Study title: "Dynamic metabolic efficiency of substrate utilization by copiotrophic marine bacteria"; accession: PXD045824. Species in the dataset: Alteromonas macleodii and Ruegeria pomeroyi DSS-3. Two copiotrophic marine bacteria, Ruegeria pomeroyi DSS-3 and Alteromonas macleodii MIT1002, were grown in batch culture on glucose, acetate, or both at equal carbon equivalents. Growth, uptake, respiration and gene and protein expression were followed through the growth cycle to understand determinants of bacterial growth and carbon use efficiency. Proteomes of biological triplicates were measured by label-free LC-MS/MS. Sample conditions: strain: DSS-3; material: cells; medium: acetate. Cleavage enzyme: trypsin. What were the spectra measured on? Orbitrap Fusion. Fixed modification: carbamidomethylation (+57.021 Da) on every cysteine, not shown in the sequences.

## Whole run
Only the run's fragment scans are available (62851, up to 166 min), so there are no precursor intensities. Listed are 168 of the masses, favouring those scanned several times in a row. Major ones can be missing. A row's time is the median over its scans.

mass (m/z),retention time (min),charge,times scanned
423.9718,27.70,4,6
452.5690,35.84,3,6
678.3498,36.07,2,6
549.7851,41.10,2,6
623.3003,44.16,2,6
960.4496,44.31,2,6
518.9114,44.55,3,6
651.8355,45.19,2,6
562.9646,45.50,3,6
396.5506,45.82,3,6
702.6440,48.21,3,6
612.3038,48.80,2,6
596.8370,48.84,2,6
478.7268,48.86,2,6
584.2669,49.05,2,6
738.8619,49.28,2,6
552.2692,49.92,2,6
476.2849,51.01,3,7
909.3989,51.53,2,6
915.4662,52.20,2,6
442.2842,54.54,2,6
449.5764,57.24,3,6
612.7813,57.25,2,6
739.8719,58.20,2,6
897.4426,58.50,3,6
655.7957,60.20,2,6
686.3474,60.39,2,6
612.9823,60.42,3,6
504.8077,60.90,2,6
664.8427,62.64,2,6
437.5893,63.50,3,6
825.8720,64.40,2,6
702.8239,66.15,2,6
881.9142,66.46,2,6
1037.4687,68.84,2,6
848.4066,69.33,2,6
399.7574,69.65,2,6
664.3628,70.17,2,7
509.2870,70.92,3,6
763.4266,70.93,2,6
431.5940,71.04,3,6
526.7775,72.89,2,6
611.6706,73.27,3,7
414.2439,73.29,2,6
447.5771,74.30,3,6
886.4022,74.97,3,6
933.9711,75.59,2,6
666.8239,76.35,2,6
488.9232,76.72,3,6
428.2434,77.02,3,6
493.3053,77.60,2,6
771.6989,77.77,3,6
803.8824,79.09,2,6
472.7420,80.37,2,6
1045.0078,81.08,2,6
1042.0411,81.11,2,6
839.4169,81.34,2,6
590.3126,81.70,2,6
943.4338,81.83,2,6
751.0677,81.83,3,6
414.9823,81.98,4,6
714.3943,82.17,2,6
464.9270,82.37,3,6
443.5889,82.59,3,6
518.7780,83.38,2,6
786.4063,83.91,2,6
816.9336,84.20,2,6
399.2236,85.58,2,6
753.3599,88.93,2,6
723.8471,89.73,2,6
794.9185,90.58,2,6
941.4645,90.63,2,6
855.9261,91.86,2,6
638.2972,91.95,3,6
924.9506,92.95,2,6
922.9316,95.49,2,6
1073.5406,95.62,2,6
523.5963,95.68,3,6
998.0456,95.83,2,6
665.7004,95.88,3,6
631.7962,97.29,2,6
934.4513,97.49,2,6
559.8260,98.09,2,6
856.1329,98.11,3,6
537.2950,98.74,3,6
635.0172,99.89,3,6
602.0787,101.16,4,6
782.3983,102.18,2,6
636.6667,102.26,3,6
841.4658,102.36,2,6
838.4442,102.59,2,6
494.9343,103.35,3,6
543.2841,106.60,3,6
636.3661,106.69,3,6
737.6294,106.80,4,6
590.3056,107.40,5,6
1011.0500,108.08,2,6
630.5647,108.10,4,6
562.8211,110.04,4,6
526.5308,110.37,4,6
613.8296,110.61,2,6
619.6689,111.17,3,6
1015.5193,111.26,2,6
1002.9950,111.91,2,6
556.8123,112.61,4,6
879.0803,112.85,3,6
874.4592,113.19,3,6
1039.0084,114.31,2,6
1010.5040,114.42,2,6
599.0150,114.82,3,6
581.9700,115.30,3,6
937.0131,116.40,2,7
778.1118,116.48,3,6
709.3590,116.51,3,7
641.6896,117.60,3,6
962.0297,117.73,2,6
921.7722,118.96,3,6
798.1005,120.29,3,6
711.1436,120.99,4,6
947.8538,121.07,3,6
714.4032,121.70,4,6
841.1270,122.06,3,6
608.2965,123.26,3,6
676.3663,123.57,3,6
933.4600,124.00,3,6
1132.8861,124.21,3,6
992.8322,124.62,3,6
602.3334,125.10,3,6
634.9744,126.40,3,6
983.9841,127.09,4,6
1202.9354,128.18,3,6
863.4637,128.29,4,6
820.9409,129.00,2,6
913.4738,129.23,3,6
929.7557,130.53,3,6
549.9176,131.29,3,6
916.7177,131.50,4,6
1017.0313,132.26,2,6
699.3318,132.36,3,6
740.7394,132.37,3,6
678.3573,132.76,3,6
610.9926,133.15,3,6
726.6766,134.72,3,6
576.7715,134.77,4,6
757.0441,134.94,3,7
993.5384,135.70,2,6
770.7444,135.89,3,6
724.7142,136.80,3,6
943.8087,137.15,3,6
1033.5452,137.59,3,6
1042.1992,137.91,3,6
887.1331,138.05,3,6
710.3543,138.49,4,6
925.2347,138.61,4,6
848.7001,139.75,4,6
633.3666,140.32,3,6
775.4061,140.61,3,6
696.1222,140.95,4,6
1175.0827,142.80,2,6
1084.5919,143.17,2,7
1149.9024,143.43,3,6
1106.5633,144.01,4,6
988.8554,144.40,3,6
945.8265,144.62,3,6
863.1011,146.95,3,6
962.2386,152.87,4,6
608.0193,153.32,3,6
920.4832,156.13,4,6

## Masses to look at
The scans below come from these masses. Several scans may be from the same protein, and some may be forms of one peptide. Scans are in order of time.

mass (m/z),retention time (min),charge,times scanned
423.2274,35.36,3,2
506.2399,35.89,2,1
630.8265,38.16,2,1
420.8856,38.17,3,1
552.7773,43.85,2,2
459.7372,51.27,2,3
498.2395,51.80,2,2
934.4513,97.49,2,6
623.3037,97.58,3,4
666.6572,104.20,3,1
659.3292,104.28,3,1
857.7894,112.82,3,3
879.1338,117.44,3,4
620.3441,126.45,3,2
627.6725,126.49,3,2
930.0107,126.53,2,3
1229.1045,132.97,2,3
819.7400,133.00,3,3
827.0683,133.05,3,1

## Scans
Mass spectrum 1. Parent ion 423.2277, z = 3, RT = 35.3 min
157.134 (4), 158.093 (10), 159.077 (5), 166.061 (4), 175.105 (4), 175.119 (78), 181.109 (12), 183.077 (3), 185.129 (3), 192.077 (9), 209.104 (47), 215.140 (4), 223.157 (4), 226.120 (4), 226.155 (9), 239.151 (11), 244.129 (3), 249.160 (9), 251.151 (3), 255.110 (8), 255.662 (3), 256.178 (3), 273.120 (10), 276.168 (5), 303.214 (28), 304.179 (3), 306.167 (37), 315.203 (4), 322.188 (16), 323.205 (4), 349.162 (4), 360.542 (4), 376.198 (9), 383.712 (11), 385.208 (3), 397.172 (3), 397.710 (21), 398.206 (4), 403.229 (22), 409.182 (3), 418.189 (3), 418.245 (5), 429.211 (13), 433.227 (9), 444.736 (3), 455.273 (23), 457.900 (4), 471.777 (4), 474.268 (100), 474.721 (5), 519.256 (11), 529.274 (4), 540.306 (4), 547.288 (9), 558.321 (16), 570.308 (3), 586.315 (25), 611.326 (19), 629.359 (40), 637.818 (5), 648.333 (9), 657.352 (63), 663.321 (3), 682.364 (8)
Fragment matches:
175.119	y1 +R
403.229	y3 +ID
474.268	y4 +A
611.326	y5 +H
306.167	y5 2+
682.364	y6 +A
256.178	b2 +VR
455.273	b4 +QA
586.315	b5 +M
657.352	b6 +A
397.710	b7 2+ +H
433.227	b8 2+ +A
547.288	b10 2+ +ID
158.093	y1-NH3
273.120	y2-NH3
239.151	b2-NH3
558.321	a5
629.359	a6
157.134	internal AI-CO
181.109	internal AH-CO
185.129	internal AI
209.104	internal AH
322.188	internal HAI
Candidate: VRQAMAHAIDR (prob. 99%)

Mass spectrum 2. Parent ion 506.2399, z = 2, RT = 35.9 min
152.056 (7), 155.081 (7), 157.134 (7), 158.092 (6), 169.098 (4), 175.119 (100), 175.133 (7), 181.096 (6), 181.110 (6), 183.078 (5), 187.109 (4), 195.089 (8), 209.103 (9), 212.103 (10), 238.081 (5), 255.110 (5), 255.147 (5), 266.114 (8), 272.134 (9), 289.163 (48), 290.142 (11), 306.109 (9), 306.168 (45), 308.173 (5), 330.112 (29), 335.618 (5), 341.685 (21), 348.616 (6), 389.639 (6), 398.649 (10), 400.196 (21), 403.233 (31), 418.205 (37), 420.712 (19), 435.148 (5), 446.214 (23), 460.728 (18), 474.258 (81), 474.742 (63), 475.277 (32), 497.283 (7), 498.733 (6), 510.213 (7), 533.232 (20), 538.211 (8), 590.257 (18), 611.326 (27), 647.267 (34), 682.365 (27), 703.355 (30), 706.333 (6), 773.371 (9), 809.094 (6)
Against scan 1, the neutral mass is about 256.20 Da lighter. Shared peaks include that scan's y1, y3, y5, y5 2+ and y6. Shifted by that mass: scan 1's b5 to 330.112 (b3 here).
Fragment matches:
175.119	y1 +R
290.142	y2 +D
403.233	y3 +I
611.326	y5 +HA
306.168	y5 2+
682.365	y6 +A
341.685	y6 2+
183.078	b2 +[Gln->pyro-Glu]-QA
330.112	b3 +M[Oxidation]
538.211	b5 +AH
158.092	y1-NH3
272.134	y2-H2O
266.114	b3-CH4SO
155.081	a2
510.213	a5
181.110	internal AH-CO
209.103	internal AH
Candidate: [Gln->pyro-Glu]-QAM[Oxidation]AHAIDR (prob. 90%)

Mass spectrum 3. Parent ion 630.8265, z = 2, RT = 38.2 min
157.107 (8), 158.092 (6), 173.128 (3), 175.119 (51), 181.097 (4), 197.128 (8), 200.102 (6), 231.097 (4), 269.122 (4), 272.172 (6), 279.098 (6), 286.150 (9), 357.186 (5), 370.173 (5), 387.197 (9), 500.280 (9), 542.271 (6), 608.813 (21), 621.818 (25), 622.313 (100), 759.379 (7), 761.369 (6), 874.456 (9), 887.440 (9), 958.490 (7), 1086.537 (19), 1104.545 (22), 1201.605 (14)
Fragment matches:
175.119	y1 +R
761.369	y6
874.456	y7 +L
1104.545	y9 +TE
387.197	b3 +RTE
500.280	b4 +L
759.379	b6 +MQ
887.440	b7 +Q
958.490	b8 +A
1086.537	b9 +Q
157.107	y1-H2O
158.092	y1-NH3
286.150	y2-NH3
357.186	y3-NH3
370.173	b3-NH3
621.818	parent-H2O 2+
622.313	parent-NH3 2+
200.102	internal QA
231.097	internal TE
Candidate: RTELMQQAQR (prob. 99%)

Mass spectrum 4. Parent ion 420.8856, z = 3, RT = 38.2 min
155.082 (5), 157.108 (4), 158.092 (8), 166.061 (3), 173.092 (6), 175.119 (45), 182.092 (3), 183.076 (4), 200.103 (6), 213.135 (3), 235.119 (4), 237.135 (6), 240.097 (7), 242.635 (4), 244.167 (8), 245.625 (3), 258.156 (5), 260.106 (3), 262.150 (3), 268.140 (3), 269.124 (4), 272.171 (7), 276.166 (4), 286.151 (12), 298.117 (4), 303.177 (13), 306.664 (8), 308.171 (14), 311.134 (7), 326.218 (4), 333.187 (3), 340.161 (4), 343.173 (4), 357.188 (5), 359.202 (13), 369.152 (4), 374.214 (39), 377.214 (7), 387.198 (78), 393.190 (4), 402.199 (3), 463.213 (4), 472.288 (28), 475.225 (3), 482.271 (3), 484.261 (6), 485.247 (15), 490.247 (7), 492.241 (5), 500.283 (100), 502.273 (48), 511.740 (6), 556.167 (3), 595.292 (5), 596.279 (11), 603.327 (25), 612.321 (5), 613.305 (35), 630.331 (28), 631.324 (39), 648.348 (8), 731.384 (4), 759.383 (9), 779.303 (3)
Same neutral mass as scan 3, in a different charge state and at about the same time. The peaks in common include that scan's b3, b4, b6 and y1.
Fragment matches:
175.119	y1 +R
303.177	y2 +Q
374.214	y3 +A
502.273	y4 +Q
630.331	y5 +Q
258.156	b2 +RT
387.198	b3 +E
500.283	b4 +L
631.324	b5 +M
759.383	b6 +Q
157.108	y1-H2O
158.092	y1-NH3
286.151	y2-NH3
357.188	y3-NH3
484.261	y4-H2O
485.247	y4-NH3
482.271	b4-H2O
359.202	a3
472.288	a4
603.327	a5
731.384	a6
200.103	internal QA
260.106	internal MQ
475.225	internal TELM
Candidate: RTELMQQAQR (prob. 99%)

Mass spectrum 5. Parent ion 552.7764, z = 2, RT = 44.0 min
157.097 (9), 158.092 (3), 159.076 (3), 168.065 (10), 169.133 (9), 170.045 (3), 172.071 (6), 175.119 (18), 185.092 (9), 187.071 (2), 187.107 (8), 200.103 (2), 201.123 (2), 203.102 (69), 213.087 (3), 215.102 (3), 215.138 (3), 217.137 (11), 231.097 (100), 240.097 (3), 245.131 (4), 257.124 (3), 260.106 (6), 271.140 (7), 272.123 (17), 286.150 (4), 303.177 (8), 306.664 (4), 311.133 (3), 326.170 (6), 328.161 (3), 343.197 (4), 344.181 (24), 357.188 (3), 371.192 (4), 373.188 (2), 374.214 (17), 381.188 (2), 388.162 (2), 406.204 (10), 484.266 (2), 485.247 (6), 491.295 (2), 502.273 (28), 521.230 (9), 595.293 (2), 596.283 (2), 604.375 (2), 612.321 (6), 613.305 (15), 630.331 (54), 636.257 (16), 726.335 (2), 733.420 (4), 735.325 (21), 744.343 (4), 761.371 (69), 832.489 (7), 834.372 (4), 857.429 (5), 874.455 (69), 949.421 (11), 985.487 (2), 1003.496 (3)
Against scan 4, this peptide measures about 156.10 Da lighter. Shared peaks include that scan's y1, y2, y3, y4 and y5. Moved by the same mass: scan 4's b3 to 231.097 (b2 here), b4 to 344.181 (b3 here).
Fragment matches:
175.119	y1 +R
303.177	y2 +Q
374.214	y3 +A
502.273	y4 +Q
630.331	y5 +Q
761.371	y6 +M
381.188	y6 2+
874.455	y7 +L
1003.496	y8 +E
231.097	b2 +TE
344.181	b3 +L
158.092	y1-NH3
286.150	y2-NH3
357.188	y3-NH3
485.247	y4-NH3
613.305	y5-NH3
744.343	y6-NH3
857.429	y7-NH3
985.487	y8-H2O
213.087	b2-H2O
326.170	b3-H2O
203.102	a2
200.103	internal QA
217.137	internal LM-CO
245.131	internal LM
257.124	internal QQ
260.106	internal MQ
328.161	internal QQA
373.188	internal LMQ
388.162	internal MQQ
Candidate: TELMQQAQR (prob. 99%)
Probably co-isolated: GVDVVDDSSGR/2 at m/z 553.26, with b2 157.097, b3 272.123, b4 371.192, y4 406.204, y5 521.230, y6 636.257, y7 735.325, y9 949.421

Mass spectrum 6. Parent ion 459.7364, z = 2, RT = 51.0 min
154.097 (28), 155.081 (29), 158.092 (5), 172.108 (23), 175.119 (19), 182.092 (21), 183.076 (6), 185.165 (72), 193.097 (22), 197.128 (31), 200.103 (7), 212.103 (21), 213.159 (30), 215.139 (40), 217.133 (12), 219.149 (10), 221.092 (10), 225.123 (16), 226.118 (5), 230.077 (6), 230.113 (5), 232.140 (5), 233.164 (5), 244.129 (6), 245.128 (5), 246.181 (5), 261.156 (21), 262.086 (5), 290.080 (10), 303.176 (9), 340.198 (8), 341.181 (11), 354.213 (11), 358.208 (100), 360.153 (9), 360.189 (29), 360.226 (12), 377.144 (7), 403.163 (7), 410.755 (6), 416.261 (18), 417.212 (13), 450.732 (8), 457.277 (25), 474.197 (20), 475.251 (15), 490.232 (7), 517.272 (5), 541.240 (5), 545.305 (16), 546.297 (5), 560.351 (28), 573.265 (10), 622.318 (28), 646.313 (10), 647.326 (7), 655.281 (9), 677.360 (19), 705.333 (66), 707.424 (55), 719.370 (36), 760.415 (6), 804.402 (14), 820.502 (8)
Fragment matches:
246.181	y2 +VK
360.226	y3 +N
475.251	y4 +D
622.318	y5 +F
719.370	y6 +P
360.189	y6 2+
200.103	b2 +QA
182.092	b2-H2O
183.076	b2-NH3
541.240	b5-H2O
655.281	b6-H2O
172.108	a2
450.732	parent-H2O 2+
Candidate: QAPFDNVK (prob. 99%)

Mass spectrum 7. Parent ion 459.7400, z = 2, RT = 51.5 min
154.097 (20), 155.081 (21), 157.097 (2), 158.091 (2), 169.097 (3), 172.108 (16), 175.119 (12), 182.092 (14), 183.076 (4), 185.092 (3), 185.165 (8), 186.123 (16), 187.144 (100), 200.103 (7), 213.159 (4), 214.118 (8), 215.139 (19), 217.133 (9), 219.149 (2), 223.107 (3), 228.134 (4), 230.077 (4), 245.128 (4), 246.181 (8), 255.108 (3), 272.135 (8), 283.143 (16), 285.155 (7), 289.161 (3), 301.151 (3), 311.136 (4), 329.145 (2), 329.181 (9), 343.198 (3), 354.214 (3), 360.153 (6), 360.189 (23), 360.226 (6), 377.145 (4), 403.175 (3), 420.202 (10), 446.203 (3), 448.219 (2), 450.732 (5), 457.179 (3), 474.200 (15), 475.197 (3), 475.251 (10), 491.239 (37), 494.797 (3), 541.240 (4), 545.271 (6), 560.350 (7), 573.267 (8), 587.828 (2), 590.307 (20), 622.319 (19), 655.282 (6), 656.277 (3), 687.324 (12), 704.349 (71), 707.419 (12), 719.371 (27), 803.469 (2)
The same precursor as scan 6. Recurring here: scan 6's b2, y2, y3, y4, y5, y6 and y6 2+.
Fragment matches:
246.181	y2 +VK
360.226	y3 +N
475.251	y4 +D
622.319	y5 +F
719.371	y6 +P
360.189	y6 2+
200.103	b2 +QA
343.198	y3-NH3
182.092	b2-H2O
183.076	b2-NH3
541.240	b5-H2O
655.282	b6-H2O
172.108	a2
450.732	parent-H2O 2+
329.145	internal DNV
360.153	internal PFD
377.145	internal FDN
474.200	internal PFDN
573.267	internal PFDNV
Candidate: QAPFDNVK (prob. 90%)
Probably co-isolated: TLNVAMNR/2 at m/z 459.74, with y1 175.119, b2 215.139, y2 289.161, b3 329.181, y3 420.202, y4 491.239, y5 590.307, y6 704.349

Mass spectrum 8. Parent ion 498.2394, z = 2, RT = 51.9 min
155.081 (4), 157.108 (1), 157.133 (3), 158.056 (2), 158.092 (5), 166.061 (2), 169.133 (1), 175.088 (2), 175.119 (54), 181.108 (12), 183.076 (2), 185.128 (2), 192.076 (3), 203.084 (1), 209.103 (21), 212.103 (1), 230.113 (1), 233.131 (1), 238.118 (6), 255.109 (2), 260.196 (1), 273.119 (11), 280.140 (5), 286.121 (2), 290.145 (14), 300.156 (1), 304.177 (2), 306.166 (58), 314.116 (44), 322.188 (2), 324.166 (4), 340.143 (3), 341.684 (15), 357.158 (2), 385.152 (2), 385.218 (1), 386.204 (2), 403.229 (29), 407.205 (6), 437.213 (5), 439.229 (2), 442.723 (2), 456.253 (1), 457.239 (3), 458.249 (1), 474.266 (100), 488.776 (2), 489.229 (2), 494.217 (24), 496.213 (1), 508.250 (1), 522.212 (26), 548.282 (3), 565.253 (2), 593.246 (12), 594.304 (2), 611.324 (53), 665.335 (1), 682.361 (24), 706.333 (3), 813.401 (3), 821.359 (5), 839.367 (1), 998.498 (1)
Compared with scan 2, the neutral mass is about 16.00 Da lighter. Recurring here: that scan's b2, y1, y2, y3, y5, y5 2+, y6 and y6 2+. Shifted by that mass: that scan's b3 to 314.116, b5 to 522.212.
Fragment matches:
175.119	y1 +R
290.145	y2 +D
403.229	y3 +I
474.266	y4 +A
611.324	y5 +H
306.166	y5 2+
682.361	y6 +A
341.684	y6 2+
813.401	y7 +M
407.205	y7 2+
442.723	y8 2+ +A
183.076	b2 +[Gln->pyro-Glu]-QA
314.116	b3 +M
385.152	b4 +A
522.212	b5 +H
593.246	b6 +A
706.333	b7 +I
821.359	b8 +D
157.108	y1-H2O
158.092	y1-NH3
273.119	y2-NH3
385.218	y3-H2O
386.204	y3-NH3
456.253	y4-H2O
457.239	y4-NH3
594.304	y5-NH3
665.335	y6-NH3
155.081	a2
286.121	a3
357.158	a4
494.217	a5
565.253	a6
489.229	parent-H2O 2+
157.133	internal AI-CO
175.088	internal AM-CO
181.108	internal AH-CO
185.128	internal AI
203.084	internal AM
209.103	internal AH
280.140	internal AHA
300.156	internal AID
322.188	internal HAI
340.143	internal MAH
437.213	internal HAID
Candidate: [Gln->pyro-Glu]-QAMAHAIDR (prob. 99%)

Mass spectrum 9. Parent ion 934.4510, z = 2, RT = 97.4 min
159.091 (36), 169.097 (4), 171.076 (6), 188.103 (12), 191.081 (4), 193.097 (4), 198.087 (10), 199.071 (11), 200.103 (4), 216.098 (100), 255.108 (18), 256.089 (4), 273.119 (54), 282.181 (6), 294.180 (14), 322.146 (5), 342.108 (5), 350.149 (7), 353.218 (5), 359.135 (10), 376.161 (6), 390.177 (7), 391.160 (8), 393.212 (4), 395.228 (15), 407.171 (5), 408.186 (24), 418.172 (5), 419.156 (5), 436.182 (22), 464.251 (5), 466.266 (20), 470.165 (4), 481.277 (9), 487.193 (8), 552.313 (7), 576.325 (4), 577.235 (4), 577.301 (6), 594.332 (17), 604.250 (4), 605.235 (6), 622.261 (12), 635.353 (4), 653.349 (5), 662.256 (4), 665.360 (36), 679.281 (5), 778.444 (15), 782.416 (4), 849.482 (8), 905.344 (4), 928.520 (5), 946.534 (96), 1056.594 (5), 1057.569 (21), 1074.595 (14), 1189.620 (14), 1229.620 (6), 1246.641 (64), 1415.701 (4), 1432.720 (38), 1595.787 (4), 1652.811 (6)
Fragment matches:
294.180	y2 +FK
395.228	y3 +T
466.266	y4 +A
665.360	y6 +AQ
778.444	y7 +L
849.482	y8 +A
946.534	y9 +P
1074.595	y10 +Q
1189.620	y11 +D
1246.641	y12 +G
1432.720	y13 +W
1595.787	y14 +Y
1652.811	y15 +G
216.098	b2 +NT
273.119	b3 +G
436.182	b4 +Y
622.261	b5 +W
679.281	b6 +G
577.301	y5-NH3
928.520	y9-H2O
1057.569	y10-NH3
1229.620	y12-NH3
1415.701	y13-NH3
198.087	b2-H2O
199.071	b2-NH3
255.108	b3-H2O
256.089	b3-NH3
418.172	b4-H2O
419.156	b4-NH3
604.250	b5-H2O
605.235	b5-NH3
662.256	b6-NH3
905.344	b8-NH3
188.103	a2
408.186	a4
169.097	internal PA
200.103	internal AQ
282.181	internal PAL
350.149	internal YW
353.218	internal PALA
359.135	internal WGD
407.171	internal GYW
481.277	internal PALAQ
487.193	internal WGDQ
552.313	internal PALAQA
159.091	immonium W
Candidate: NTGYWGDQPALAQATFK (prob. 99%)

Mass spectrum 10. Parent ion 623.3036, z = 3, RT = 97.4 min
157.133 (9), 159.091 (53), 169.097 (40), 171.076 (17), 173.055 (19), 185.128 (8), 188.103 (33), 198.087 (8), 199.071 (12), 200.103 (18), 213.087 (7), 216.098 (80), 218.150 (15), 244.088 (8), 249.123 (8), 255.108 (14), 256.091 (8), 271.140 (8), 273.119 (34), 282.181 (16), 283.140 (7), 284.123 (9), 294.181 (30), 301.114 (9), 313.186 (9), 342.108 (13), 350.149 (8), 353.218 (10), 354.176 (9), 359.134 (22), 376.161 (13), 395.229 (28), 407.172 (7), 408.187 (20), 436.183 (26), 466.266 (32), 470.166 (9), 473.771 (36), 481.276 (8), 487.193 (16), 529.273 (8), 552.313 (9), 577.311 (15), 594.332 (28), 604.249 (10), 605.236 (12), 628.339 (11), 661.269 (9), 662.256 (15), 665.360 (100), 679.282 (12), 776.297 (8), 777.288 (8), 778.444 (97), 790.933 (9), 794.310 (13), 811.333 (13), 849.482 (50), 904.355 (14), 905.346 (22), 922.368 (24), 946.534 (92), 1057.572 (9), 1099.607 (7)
The same neutral mass as scan 9, in a different charge state and at about the same time. The peaks in common include that scan's b6, y2, y3, y4, y6, y7, y8 and y9.
Fragment matches:
294.181	y2 +FK
395.229	y3 +T
466.266	y4 +A
665.360	y6 +AQ
778.444	y7 +L
849.482	y8 +A
946.534	y9 +P
473.771	y9 2+
216.098	b2 +NT
273.119	b3 +G
436.183	b4 +Y
679.282	b6 +WG
794.310	b7 +D
922.368	b8 +Q
1057.572	y10-NH3
198.087	b2-H2O
199.071	b2-NH3
255.108	b3-H2O
256.091	b3-NH3
604.249	b5-H2O
605.236	b5-NH3
661.269	b6-H2O
662.256	b6-NH3
776.297	b7-H2O
777.288	b7-NH3
904.355	b8-H2O
905.346	b8-NH3
188.103	a2
408.187	a4
157.133	internal AL-CO
169.097	internal PA
173.055	internal GD
185.128	internal AL
200.103	internal AQ
249.123	internal TF
271.140	internal AQA
282.181	internal PAL
301.114	internal GDQ
313.186	internal LAQ
350.149	internal YW
353.218	internal PALA
359.134	internal WGD
407.172	internal GYW
481.276	internal PALAQ
487.193	internal WGDQ
552.313	internal PALAQA
159.091	immonium W
Candidate: NTGYWGDQPALAQATFK (prob. 99%)

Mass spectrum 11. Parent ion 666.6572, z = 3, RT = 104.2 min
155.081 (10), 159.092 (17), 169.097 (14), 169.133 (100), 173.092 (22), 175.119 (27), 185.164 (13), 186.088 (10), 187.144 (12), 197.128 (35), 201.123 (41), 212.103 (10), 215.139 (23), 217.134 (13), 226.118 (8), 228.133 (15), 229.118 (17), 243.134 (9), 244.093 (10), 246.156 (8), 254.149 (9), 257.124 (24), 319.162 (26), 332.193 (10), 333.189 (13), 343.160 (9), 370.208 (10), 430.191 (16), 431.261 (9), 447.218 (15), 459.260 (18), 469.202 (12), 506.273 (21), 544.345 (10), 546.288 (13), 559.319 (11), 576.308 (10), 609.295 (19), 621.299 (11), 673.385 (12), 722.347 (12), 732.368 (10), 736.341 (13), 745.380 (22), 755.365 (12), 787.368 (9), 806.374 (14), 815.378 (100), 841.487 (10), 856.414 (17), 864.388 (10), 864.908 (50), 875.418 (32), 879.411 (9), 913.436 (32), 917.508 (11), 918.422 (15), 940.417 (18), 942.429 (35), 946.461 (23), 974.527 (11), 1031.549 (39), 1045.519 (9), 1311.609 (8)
Fragment matches:
319.162	y3 +GDK
447.218	y4 +Q
546.288	y5 +V
732.368	y6 +W
940.417	y8 +GE[Cation:Na]
736.341	y13 2+
815.378	y15 2+ +GT
864.908	y16 2+ +V
913.436	y17 2+ +P
609.295	y17 3+
173.092	b2 +TA
430.191	y4-NH3
806.374	y15-H2O 2+
856.414	y16-NH3 2+
155.081	b2-H2O
254.149	internal PVG
159.092	immonium W
Candidate: TAPVGTGPYTLGEWVQGDK, carrying a sodium ion in place of a proton (+21.982 Da) at an undetermined site (prob. 90%)

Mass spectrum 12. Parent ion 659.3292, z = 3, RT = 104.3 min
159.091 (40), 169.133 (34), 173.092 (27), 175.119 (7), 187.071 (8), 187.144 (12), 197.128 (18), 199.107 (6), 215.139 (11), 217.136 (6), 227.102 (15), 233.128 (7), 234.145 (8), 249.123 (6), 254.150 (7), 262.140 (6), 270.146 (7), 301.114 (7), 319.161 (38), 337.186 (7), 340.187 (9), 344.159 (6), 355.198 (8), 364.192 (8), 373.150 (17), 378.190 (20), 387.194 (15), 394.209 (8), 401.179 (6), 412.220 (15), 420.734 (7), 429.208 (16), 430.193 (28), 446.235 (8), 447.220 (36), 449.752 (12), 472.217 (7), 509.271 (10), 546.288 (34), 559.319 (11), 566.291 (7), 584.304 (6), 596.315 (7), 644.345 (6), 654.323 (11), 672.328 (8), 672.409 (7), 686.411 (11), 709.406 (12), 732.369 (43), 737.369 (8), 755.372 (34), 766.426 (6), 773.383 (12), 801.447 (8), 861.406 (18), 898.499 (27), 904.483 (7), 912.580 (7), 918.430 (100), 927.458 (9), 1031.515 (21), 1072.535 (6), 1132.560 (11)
Relative to scan 11, the neutral mass is about 21.98 Da lighter. Shared peaks include scan 11's b2, y3, y4, y5 and y6. Moved by the same mass: that scan's y8 to 918.430.
Fragment matches:
262.140	y2 +DK
319.161	y3 +G
447.220	y4 +Q
546.288	y5 +V
732.369	y6 +W
861.406	y7 +E
918.430	y8 +G
1031.515	y9 +L
1132.560	y10 +T
173.092	b2 +TA
270.146	b3 +P
584.304	b7
429.208	y4-H2O
430.193	y4-NH3
509.271	b6-H2O
566.291	b7-H2O
927.458	b10-H2O
169.133	internal PV-CO
187.071	internal GE
187.144	internal TL-CO
197.128	internal PV
215.139	internal TL
254.150	internal PVG
301.114	internal QGD
355.198	internal PVGT
373.150	internal GEW
412.220	internal PVGTG
472.217	internal GEWV
159.091	immonium W
Candidate: TAPVGTGPYTLGEWVQGDK (prob. 99%)

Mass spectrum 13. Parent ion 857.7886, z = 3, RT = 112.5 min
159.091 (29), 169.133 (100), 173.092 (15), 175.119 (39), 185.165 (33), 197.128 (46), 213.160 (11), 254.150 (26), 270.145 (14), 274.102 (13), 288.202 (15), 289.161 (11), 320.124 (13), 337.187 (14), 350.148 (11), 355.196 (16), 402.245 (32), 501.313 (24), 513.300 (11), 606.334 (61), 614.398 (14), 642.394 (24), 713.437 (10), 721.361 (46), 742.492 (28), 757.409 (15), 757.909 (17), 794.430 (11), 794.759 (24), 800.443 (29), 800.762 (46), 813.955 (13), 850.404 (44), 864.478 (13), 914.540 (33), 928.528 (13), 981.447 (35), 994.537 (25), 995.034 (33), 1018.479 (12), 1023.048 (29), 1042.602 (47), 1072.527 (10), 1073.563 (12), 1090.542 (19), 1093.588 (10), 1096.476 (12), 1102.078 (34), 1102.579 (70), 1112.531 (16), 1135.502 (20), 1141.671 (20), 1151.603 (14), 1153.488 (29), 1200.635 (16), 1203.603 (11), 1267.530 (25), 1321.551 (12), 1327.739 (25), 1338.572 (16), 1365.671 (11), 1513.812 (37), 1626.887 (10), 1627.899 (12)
Compared with scan 12, the neutral mass is about 595.38 Da heavier. The peaks in common include scan 12's b2 and b3. Moved by the same mass: that scan's y3 to 914.540 (y8 here), y4 to 1042.602 (y9 here), y5 to 1141.671 (y10 here), y6 to 1327.739 (y11 here), y8 to 1513.812 (y13 here).
Fragment matches:
175.119	y1 +R
289.161	y2 +N
402.245	y3 +L
501.313	y4 +V
614.398	y5 +I
742.492	y6 +K
914.540	y8 +GD
1042.602	y9 +Q
1141.671	y10 +V
1327.739	y11 +W
1513.812	y13 +GE
757.409	y13 2+
1626.887	y14 +L
813.955	y14 2+
864.478	y15 2+ +T
994.537	y17 2+ +PY
1023.048	y18 2+ +G
1073.563	y19 2+ +T
1102.078	y20 2+ +G
1151.603	y21 2+ +V
173.092	b2 +TA
270.145	b3 +P
254.150	internal PVG
355.196	internal PVGT
159.091	immonium W
757.909	y13 2+ iso1
995.034	y17 2+ iso1
1102.579	y20 2+ iso1
1627.899	y14 iso1
Candidate: TAPVGTGPYTLGEWVQGDKIVLNR (prob. 99%)
Probably co-isolated: VIDGFMAQTGDVANGDMEDGFNIR/3 at m/z 858.05, with b2 213.160, y2 288.202, y5 606.334, y6 721.361, y7 850.404, y8 981.447, y9 1096.476, b11 1135.502, y10 1153.488, y11 1267.530, y12 1338.572

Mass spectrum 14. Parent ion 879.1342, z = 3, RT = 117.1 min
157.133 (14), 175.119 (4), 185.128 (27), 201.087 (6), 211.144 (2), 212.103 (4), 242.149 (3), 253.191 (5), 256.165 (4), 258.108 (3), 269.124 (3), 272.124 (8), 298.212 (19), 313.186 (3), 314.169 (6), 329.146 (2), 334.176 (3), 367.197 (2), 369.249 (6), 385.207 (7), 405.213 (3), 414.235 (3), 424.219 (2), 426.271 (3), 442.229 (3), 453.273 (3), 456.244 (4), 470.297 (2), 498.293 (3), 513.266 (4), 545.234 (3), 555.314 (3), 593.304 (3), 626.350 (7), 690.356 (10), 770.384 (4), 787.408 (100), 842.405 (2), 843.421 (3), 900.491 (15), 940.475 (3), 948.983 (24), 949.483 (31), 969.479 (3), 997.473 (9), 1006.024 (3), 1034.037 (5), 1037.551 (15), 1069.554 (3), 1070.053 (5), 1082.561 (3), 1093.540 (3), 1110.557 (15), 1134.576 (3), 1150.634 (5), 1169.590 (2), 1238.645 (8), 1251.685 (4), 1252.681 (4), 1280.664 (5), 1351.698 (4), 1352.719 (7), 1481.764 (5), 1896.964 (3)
Fragment matches:
175.119	y1 +R
593.304	y5
690.356	y6 +P
787.408	y7 +P
900.491	y8 +L
1037.551	y9 +H
1150.634	y10 +L
1251.685	y11 +T
1352.719	y12 +T
1481.764	y13 +E
1896.964	y17
948.983	y17 2+
1034.037	y19 2+ +GL
1069.554	y20 2+ +A
1169.590	y22 2+ +AE
185.128	b2 +AL
298.212	b3 +L
369.249	b4 +A
498.293	b5 +E
626.350	b7 +AG
770.384	y7-NH3
940.475	y17-NH3 2+
157.133	a2
470.297	a5
201.087	internal AE
211.144	internal LP
212.103	internal PN
242.149	internal AGL
258.108	internal EAG
269.124	internal PNG
272.124	internal AEA
314.169	internal LAE
329.146	internal AEAG
385.207	internal LAEA
545.234	internal PNGFE
949.483	y17 2+ iso1
1070.053	y20 2+ iso1
1252.681	y11 iso1
Candidate: ALLAEAGLPNGFETTLHLPPPSYAR (prob. 99%)

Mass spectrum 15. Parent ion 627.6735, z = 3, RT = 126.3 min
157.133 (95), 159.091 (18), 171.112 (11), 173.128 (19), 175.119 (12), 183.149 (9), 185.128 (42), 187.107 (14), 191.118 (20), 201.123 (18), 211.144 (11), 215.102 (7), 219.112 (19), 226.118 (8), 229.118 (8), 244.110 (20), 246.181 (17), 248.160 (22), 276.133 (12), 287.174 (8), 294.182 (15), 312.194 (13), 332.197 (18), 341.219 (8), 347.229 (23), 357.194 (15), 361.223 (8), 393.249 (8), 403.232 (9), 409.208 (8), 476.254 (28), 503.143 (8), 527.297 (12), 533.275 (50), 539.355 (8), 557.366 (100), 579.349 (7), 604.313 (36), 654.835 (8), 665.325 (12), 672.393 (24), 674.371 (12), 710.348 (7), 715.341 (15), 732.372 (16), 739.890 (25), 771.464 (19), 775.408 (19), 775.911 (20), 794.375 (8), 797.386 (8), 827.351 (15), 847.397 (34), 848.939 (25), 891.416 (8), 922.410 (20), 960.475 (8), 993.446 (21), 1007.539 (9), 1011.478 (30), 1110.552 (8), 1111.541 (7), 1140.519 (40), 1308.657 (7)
Fragment matches:
246.181	y2 +VK
347.229	y3 +T
557.366	y5 +PL
672.393	y6 +D
771.464	y7 +V
1007.539	y9 +D[Cation:Na]V
1308.657	y12 +DSV
654.835	y12 2+
739.890	y14 2+ +GI
848.939	y16 2+ +FA
185.128	b2 +AL
332.197	b3 +F
403.232	b4 +A
775.408	b8
1011.478	b10 +VD[Cation:Na]
1110.552	b11 +V
539.355	y5-H2O
157.133	a2
171.112	internal GI
173.128	internal TV-CO
183.149	internal PL-CO
187.107	internal SV
191.118	internal FA-CO
201.123	internal TV
211.144	internal PL
215.102	internal VD
219.112	internal FA
229.118	internal ID
276.133	internal FAG
294.182	internal PLT-H2O
312.194	internal PLT
Candidate: ALFAGIDSVDVVDPLTVK plus a sodium ion in place of a proton (+21.982 Da), site not determined (prob. 90%)

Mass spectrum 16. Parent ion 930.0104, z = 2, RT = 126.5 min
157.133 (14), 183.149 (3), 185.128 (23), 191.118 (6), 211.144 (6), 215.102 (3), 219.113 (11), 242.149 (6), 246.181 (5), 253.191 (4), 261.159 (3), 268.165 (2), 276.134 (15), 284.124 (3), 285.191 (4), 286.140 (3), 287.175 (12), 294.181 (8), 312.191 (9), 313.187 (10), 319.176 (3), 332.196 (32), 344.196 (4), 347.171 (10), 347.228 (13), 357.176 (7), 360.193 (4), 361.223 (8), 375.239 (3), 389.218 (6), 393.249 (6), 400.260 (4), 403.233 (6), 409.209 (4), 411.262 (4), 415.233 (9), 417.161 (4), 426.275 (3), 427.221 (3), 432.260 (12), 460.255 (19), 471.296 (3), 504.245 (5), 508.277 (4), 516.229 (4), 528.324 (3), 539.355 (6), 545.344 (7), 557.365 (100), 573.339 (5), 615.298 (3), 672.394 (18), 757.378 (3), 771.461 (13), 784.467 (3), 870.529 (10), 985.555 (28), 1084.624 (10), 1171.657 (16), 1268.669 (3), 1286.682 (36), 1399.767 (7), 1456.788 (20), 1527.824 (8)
Compared with scan 15, this peptide measures about 21.99 Da lighter. Shared peaks include scan 15's b2, b3, b4, y2, y3, y5, y6 and y7. Shifted by that mass: scan 15's y9 to 985.555, y12 to 1286.682.
Fragment matches:
246.181	y2 +VK
347.228	y3 +T
557.365	y5 +PL
672.394	y6 +D
771.461	y7 +V
870.529	y8 +V
985.555	y9 +D
1084.624	y10 +V
1171.657	y11 +S
1286.682	y12 +D
1399.767	y13 +I
1456.788	y14 +G
1527.824	y15 +A
185.128	b2 +AL
332.196	b3 +F
403.233	b4 +A
460.255	b5 +G
573.339	b6 +I
539.355	y5-H2O
1268.669	y12-H2O
157.133	a2
375.239	a4
432.260	a5
545.344	a6
183.149	internal PL-CO
191.118	internal FA-CO
211.144	internal PL
215.102	internal VD
219.113	internal FA
242.149	internal AGI
261.159	internal LF
276.134	internal FAG
286.140	internal GID
294.181	internal PLT-H2O
312.191	internal PLT
357.176	internal AGID
389.218	internal LFAG
411.262	internal PLTV
417.161	internal DSVD
427.221	internal DPLT
Candidate: ALFAGIDSVDVVDPLTVK (prob. 99%)

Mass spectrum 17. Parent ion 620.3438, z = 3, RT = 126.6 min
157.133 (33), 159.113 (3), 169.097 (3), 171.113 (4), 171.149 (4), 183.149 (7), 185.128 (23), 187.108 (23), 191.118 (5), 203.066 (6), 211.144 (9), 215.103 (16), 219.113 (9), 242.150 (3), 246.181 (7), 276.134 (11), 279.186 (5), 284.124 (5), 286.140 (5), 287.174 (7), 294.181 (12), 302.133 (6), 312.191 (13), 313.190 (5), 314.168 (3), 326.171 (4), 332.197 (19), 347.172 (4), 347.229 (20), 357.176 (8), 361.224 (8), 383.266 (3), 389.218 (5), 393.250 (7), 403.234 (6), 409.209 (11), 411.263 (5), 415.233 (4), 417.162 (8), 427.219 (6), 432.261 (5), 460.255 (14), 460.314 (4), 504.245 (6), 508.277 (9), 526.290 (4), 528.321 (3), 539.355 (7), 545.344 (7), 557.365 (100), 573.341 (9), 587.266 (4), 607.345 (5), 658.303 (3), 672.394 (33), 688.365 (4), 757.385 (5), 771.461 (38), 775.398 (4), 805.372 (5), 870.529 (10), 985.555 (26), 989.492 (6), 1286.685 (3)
Same neutral mass as scan 16, in a different charge state and at about the same time. The peaks in common include that scan's y2, y3, y5, y6, y7, y8, y9 and y12.
Fragment matches:
246.181	y2 +VK
347.229	y3 +T
460.314	y4 +L
557.365	y5 +P
279.186	y5 2+
672.394	y6 +D
771.461	y7 +V
870.529	y8 +V
985.555	y9 +D
1286.685	y12 +DSV
185.128	b2 +AL
332.197	b3 +F
403.234	b4 +A
460.255	b5 +G
573.341	b6 +I
688.365	b7 +D
775.398	b8 +S
989.492	b10 +VD
539.355	y5-H2O
757.385	b8-H2O
157.133	a2
432.261	a5
545.344	a6
159.113	internal SV-CO
169.097	internal SV-H2O
171.113	internal GI
183.149	internal PL-CO
187.108	internal SV
191.118	internal FA-CO
203.066	internal DS
211.144	internal PL
215.103	internal VD
219.113	internal FA
242.150	internal AGI
276.134	internal FAG
284.124	internal DSV-H2O
286.140	internal GID
294.181	internal PLT-H2O
302.133	internal DSV
312.191	internal PLT
326.171	internal DPL
357.176	internal AGID
389.218	internal LFAG
411.263	internal PLTV
417.162	internal DSVD
427.219	internal DPLT
Candidate: ALFAGIDSVDVVDPLTVK (prob. 99%)

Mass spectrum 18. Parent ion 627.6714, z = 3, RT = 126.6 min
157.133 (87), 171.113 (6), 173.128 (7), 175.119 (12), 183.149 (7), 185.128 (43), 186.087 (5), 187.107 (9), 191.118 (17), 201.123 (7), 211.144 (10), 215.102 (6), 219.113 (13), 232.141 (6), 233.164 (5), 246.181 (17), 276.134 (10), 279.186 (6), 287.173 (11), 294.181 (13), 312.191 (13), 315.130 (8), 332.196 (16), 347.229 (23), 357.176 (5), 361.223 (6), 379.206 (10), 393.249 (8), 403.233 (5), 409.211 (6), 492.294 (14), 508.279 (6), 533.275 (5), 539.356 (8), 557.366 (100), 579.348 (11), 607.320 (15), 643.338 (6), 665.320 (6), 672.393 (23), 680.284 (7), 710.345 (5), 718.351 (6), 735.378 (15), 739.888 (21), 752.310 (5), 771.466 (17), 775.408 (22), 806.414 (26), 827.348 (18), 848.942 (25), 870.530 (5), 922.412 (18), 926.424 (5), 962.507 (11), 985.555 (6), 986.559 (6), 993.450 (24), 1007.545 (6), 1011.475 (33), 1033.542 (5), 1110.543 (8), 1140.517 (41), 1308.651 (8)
The same precursor as scan 15 and at about the same time. Shared peaks include that scan's y2, y3, y5, y6, y7, y9, y14 2+ and y16 2+.
Fragment matches:
246.181	y2 +VK
347.229	y3 +T
557.366	y5 +PL
279.186	y5 2+
672.393	y6 +D
771.466	y7 +V
870.530	y8 +V
1007.545	y9 +D[Cation:Na]
739.888	y14 2+
848.942	y16 2+ +FA
185.128	b2 +AL
332.196	b3 +F
403.233	b4 +A
1011.475	b10
1110.543	b11 +V
539.356	y5-H2O
157.133	a2
171.113	internal GI
173.128	internal TV-CO
183.149	internal PL-CO
187.107	internal SV
191.118	internal FA-CO
201.123	internal TV
211.144	internal PL
215.102	internal VD
219.113	internal FA
276.134	internal FAG
294.181	internal PLT-H2O
312.191	internal PLT
357.176	internal AGID
Candidate: ALFAGIDSVDVVDPLTVK, carrying a sodium ion in place of a proton (+21.982 Da) at an undetermined site (prob. 90%)

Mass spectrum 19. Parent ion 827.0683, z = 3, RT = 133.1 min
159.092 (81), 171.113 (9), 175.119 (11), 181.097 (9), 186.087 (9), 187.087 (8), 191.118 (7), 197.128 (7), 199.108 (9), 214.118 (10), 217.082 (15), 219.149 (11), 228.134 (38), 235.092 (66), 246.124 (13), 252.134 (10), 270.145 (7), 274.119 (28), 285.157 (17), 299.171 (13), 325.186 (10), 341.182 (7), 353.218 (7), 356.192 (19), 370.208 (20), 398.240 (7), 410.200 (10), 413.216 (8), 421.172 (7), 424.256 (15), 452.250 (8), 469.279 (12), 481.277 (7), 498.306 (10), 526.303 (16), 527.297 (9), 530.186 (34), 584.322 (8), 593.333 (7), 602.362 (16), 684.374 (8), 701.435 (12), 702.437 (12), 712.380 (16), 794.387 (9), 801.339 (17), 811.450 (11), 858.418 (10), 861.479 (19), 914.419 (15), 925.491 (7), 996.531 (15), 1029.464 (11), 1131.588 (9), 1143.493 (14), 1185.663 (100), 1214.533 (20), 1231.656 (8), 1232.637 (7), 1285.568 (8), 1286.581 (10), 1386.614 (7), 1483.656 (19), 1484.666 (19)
Fragment matches: none made
Candidate: unassigned

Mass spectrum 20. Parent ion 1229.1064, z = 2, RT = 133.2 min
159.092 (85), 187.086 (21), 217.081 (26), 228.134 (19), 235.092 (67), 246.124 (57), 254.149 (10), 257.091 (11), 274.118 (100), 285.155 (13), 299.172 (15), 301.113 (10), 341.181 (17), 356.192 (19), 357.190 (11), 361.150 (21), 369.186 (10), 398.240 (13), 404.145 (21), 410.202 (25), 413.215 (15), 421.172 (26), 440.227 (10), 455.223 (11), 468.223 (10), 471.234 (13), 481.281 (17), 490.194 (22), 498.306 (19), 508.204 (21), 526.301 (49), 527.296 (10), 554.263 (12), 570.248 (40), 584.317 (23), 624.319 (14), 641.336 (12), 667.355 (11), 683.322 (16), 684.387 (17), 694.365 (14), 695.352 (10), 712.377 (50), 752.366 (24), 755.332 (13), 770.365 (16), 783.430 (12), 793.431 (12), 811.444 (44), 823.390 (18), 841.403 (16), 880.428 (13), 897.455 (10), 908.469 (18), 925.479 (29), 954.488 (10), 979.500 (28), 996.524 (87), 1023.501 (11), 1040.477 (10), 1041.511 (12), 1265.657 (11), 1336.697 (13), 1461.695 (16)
Fragment matches:
235.092	y2 +SE
421.172	y3 +W
508.204	y4 +S
1461.695	y14
228.134	b3 +AGV
356.192	b4 +Q
413.215	b5 +G
526.301	b6 +L
712.377	b7 +W
811.444	b8 +V
925.479	b9 +N
996.524	b10 +A
1265.657	b13 +PTA
1336.697	b14 +A
217.081	y2-H2O
490.194	y4-H2O
694.365	b7-H2O
695.352	b7-NH3
793.431	b8-H2O
908.469	b9-NH3
979.500	b10-NH3
498.306	a6
684.387	a7
246.124	internal SW-CO
274.118	internal SW
285.155	internal GVQ
299.172	internal QGL
301.113	internal AND
341.181	internal APTA
357.190	internal GLW
361.150	internal SWS
398.240	internal VQGL
455.223	internal PTAAN
471.234	internal WVNA
570.248	internal PTAAND
159.092	immonium W
Candidate: AGVQGLWVNAPTAANDLSAISWSE (prob. 99%)

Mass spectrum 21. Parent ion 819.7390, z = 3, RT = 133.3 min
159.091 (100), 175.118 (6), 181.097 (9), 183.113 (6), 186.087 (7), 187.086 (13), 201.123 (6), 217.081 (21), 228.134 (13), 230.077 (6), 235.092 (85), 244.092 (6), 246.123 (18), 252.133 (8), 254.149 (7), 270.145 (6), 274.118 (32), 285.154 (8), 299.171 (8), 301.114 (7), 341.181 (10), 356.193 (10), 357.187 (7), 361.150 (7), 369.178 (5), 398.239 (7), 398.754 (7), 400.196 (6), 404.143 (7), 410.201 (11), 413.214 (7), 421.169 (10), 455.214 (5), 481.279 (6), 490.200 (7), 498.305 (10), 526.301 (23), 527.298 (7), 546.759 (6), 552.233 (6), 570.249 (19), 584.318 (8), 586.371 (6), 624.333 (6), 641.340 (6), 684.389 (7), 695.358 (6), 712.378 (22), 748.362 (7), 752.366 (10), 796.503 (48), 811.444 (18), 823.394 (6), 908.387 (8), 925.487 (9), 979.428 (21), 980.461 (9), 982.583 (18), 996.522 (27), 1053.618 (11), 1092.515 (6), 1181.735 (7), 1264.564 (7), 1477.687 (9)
Same neutral mass as scan 20, at another charge and at about the same time. Shared peaks include that scan's b5, b6, b7, b8, b9, b10, y2 and y3.
Fragment matches:
235.092	y2 +SE
421.169	y3 +W
228.134	b3 +AGV
356.193	b4 +Q
413.214	b5 +G
526.301	b6 +L
712.378	b7 +W
811.444	b8 +V
925.487	b9 +N
996.522	b10 +A
217.081	y2-H2O
498.305	a6
183.113	internal LS-H2O
186.087	internal QG
201.123	internal LS
230.077	internal ND
246.123	internal SW-CO
252.133	internal APT-H2O
270.145	internal APT
274.118	internal SW
285.154	internal GVQ
299.171	internal QGL
301.114	internal AND
341.181	internal APTA
361.150	internal SWS
398.239	internal VQGL
400.196	internal WVN
570.249	internal PTAAND
159.091	immonium W
Candidate: AGVQGLWVNAPTAANDLSAISWSE (prob. 90%)

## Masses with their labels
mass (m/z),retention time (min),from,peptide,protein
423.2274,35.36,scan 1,VRQAMAHAIDR,"Peptide/opine/nickel uptake family ABC transporter, periplasmic substrate-binding protein (Q5LWP6)"
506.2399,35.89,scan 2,[Gln->pyro-Glu]-QAM[Oxidation]AHAIDR,"Peptide/opine/nickel uptake family ABC transporter, periplasmic substrate-binding protein (Q5LWP6)"
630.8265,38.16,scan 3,RTELMQQAQR,"Peptide/opine/nickel uptake family ABC transporter, periplasmic substrate-binding protein (Q5LWP6)"
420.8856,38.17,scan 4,RTELMQQAQR,"Peptide/opine/nickel uptake family ABC transporter, periplasmic substrate-binding protein (Q5LWP6)"
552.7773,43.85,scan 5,TELMQQAQR,"Peptide/opine/nickel uptake family ABC transporter, periplasmic substrate-binding protein (Q5LWP6)"
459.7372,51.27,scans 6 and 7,QAPFDNVK,"Peptide/opine/nickel uptake family ABC transporter, periplasmic substrate-binding protein (Q5LWP6)"
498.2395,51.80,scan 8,[Gln->pyro-Glu]-QAMAHAIDR,"Peptide/opine/nickel uptake family ABC transporter, periplasmic substrate-binding protein (Q5LWP6)"
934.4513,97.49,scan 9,NTGYWGDQPALAQATFK,"Peptide/opine/nickel uptake family ABC transporter, periplasmic substrate-binding protein (Q5LWP6)"
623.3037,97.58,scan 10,NTGYWGDQPALAQATFK,"Peptide/opine/nickel uptake family ABC transporter, periplasmic substrate-binding protein (Q5LWP6)"
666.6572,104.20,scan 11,"TAPVGTGPYTLGEWVQGDK, carrying a sodium ion in place of a proton (+21.982 Da) at an undetermined site","Peptide/opine/nickel uptake family ABC transporter, periplasmic substrate-binding protein (Q5LWP6)"
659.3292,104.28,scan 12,TAPVGTGPYTLGEWVQGDK,"Peptide/opine/nickel uptake family ABC transporter, periplasmic substrate-binding protein (Q5LWP6)"
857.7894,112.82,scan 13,TAPVGTGPYTLGEWVQGDKIVLNR,"Peptide/opine/nickel uptake family ABC transporter, periplasmic substrate-binding protein (Q5LWP6)"
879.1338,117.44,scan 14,ALLAEAGLPNGFETTLHLPPPSYAR,"Peptide/opine/nickel uptake family ABC transporter, periplasmic substrate-binding protein (Q5LWP6)"
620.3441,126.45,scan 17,ALFAGIDSVDVVDPLTVK,"Peptide/opine/nickel uptake family ABC transporter, periplasmic substrate-binding protein (Q5LWP6)"
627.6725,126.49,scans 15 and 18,"ALFAGIDSVDVVDPLTVK and a sodium ion in place of a proton (+21.982 Da), position not fixed by the fragments","Peptide/opine/nickel uptake family ABC transporter, periplasmic substrate-binding protein (Q5LWP6)"
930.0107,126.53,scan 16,ALFAGIDSVDVVDPLTVK,"Peptide/opine/nickel uptake family ABC transporter, periplasmic substrate-binding protein (Q5LWP6)"
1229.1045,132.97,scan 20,AGVQGLWVNAPTAANDLSAISWSE,"Peptide/opine/nickel uptake family ABC transporter, periplasmic substrate-binding protein (Q5LWP6)"
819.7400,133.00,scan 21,AGVQGLWVNAPTAANDLSAISWSE,"Peptide/opine/nickel uptake family ABC transporter, periplasmic substrate-binding protein (Q5LWP6)"
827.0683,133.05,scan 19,unassigned,-

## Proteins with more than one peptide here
- Scans 1, 2, 3, 4, 5, 6, 7, 8, 9, 10, 11, 12, 13, 14, 15, 16, 17, 18, 20 and 21: 11 peptides of Peptide/opine/nickel uptake family ABC transporter, periplasmic substrate-binding protein (SPO0101, Q5LWP6). These scans cover residues 128-145, 177-217, 274-292, 334-358, 441-450 and 472-495 of its 495 residues.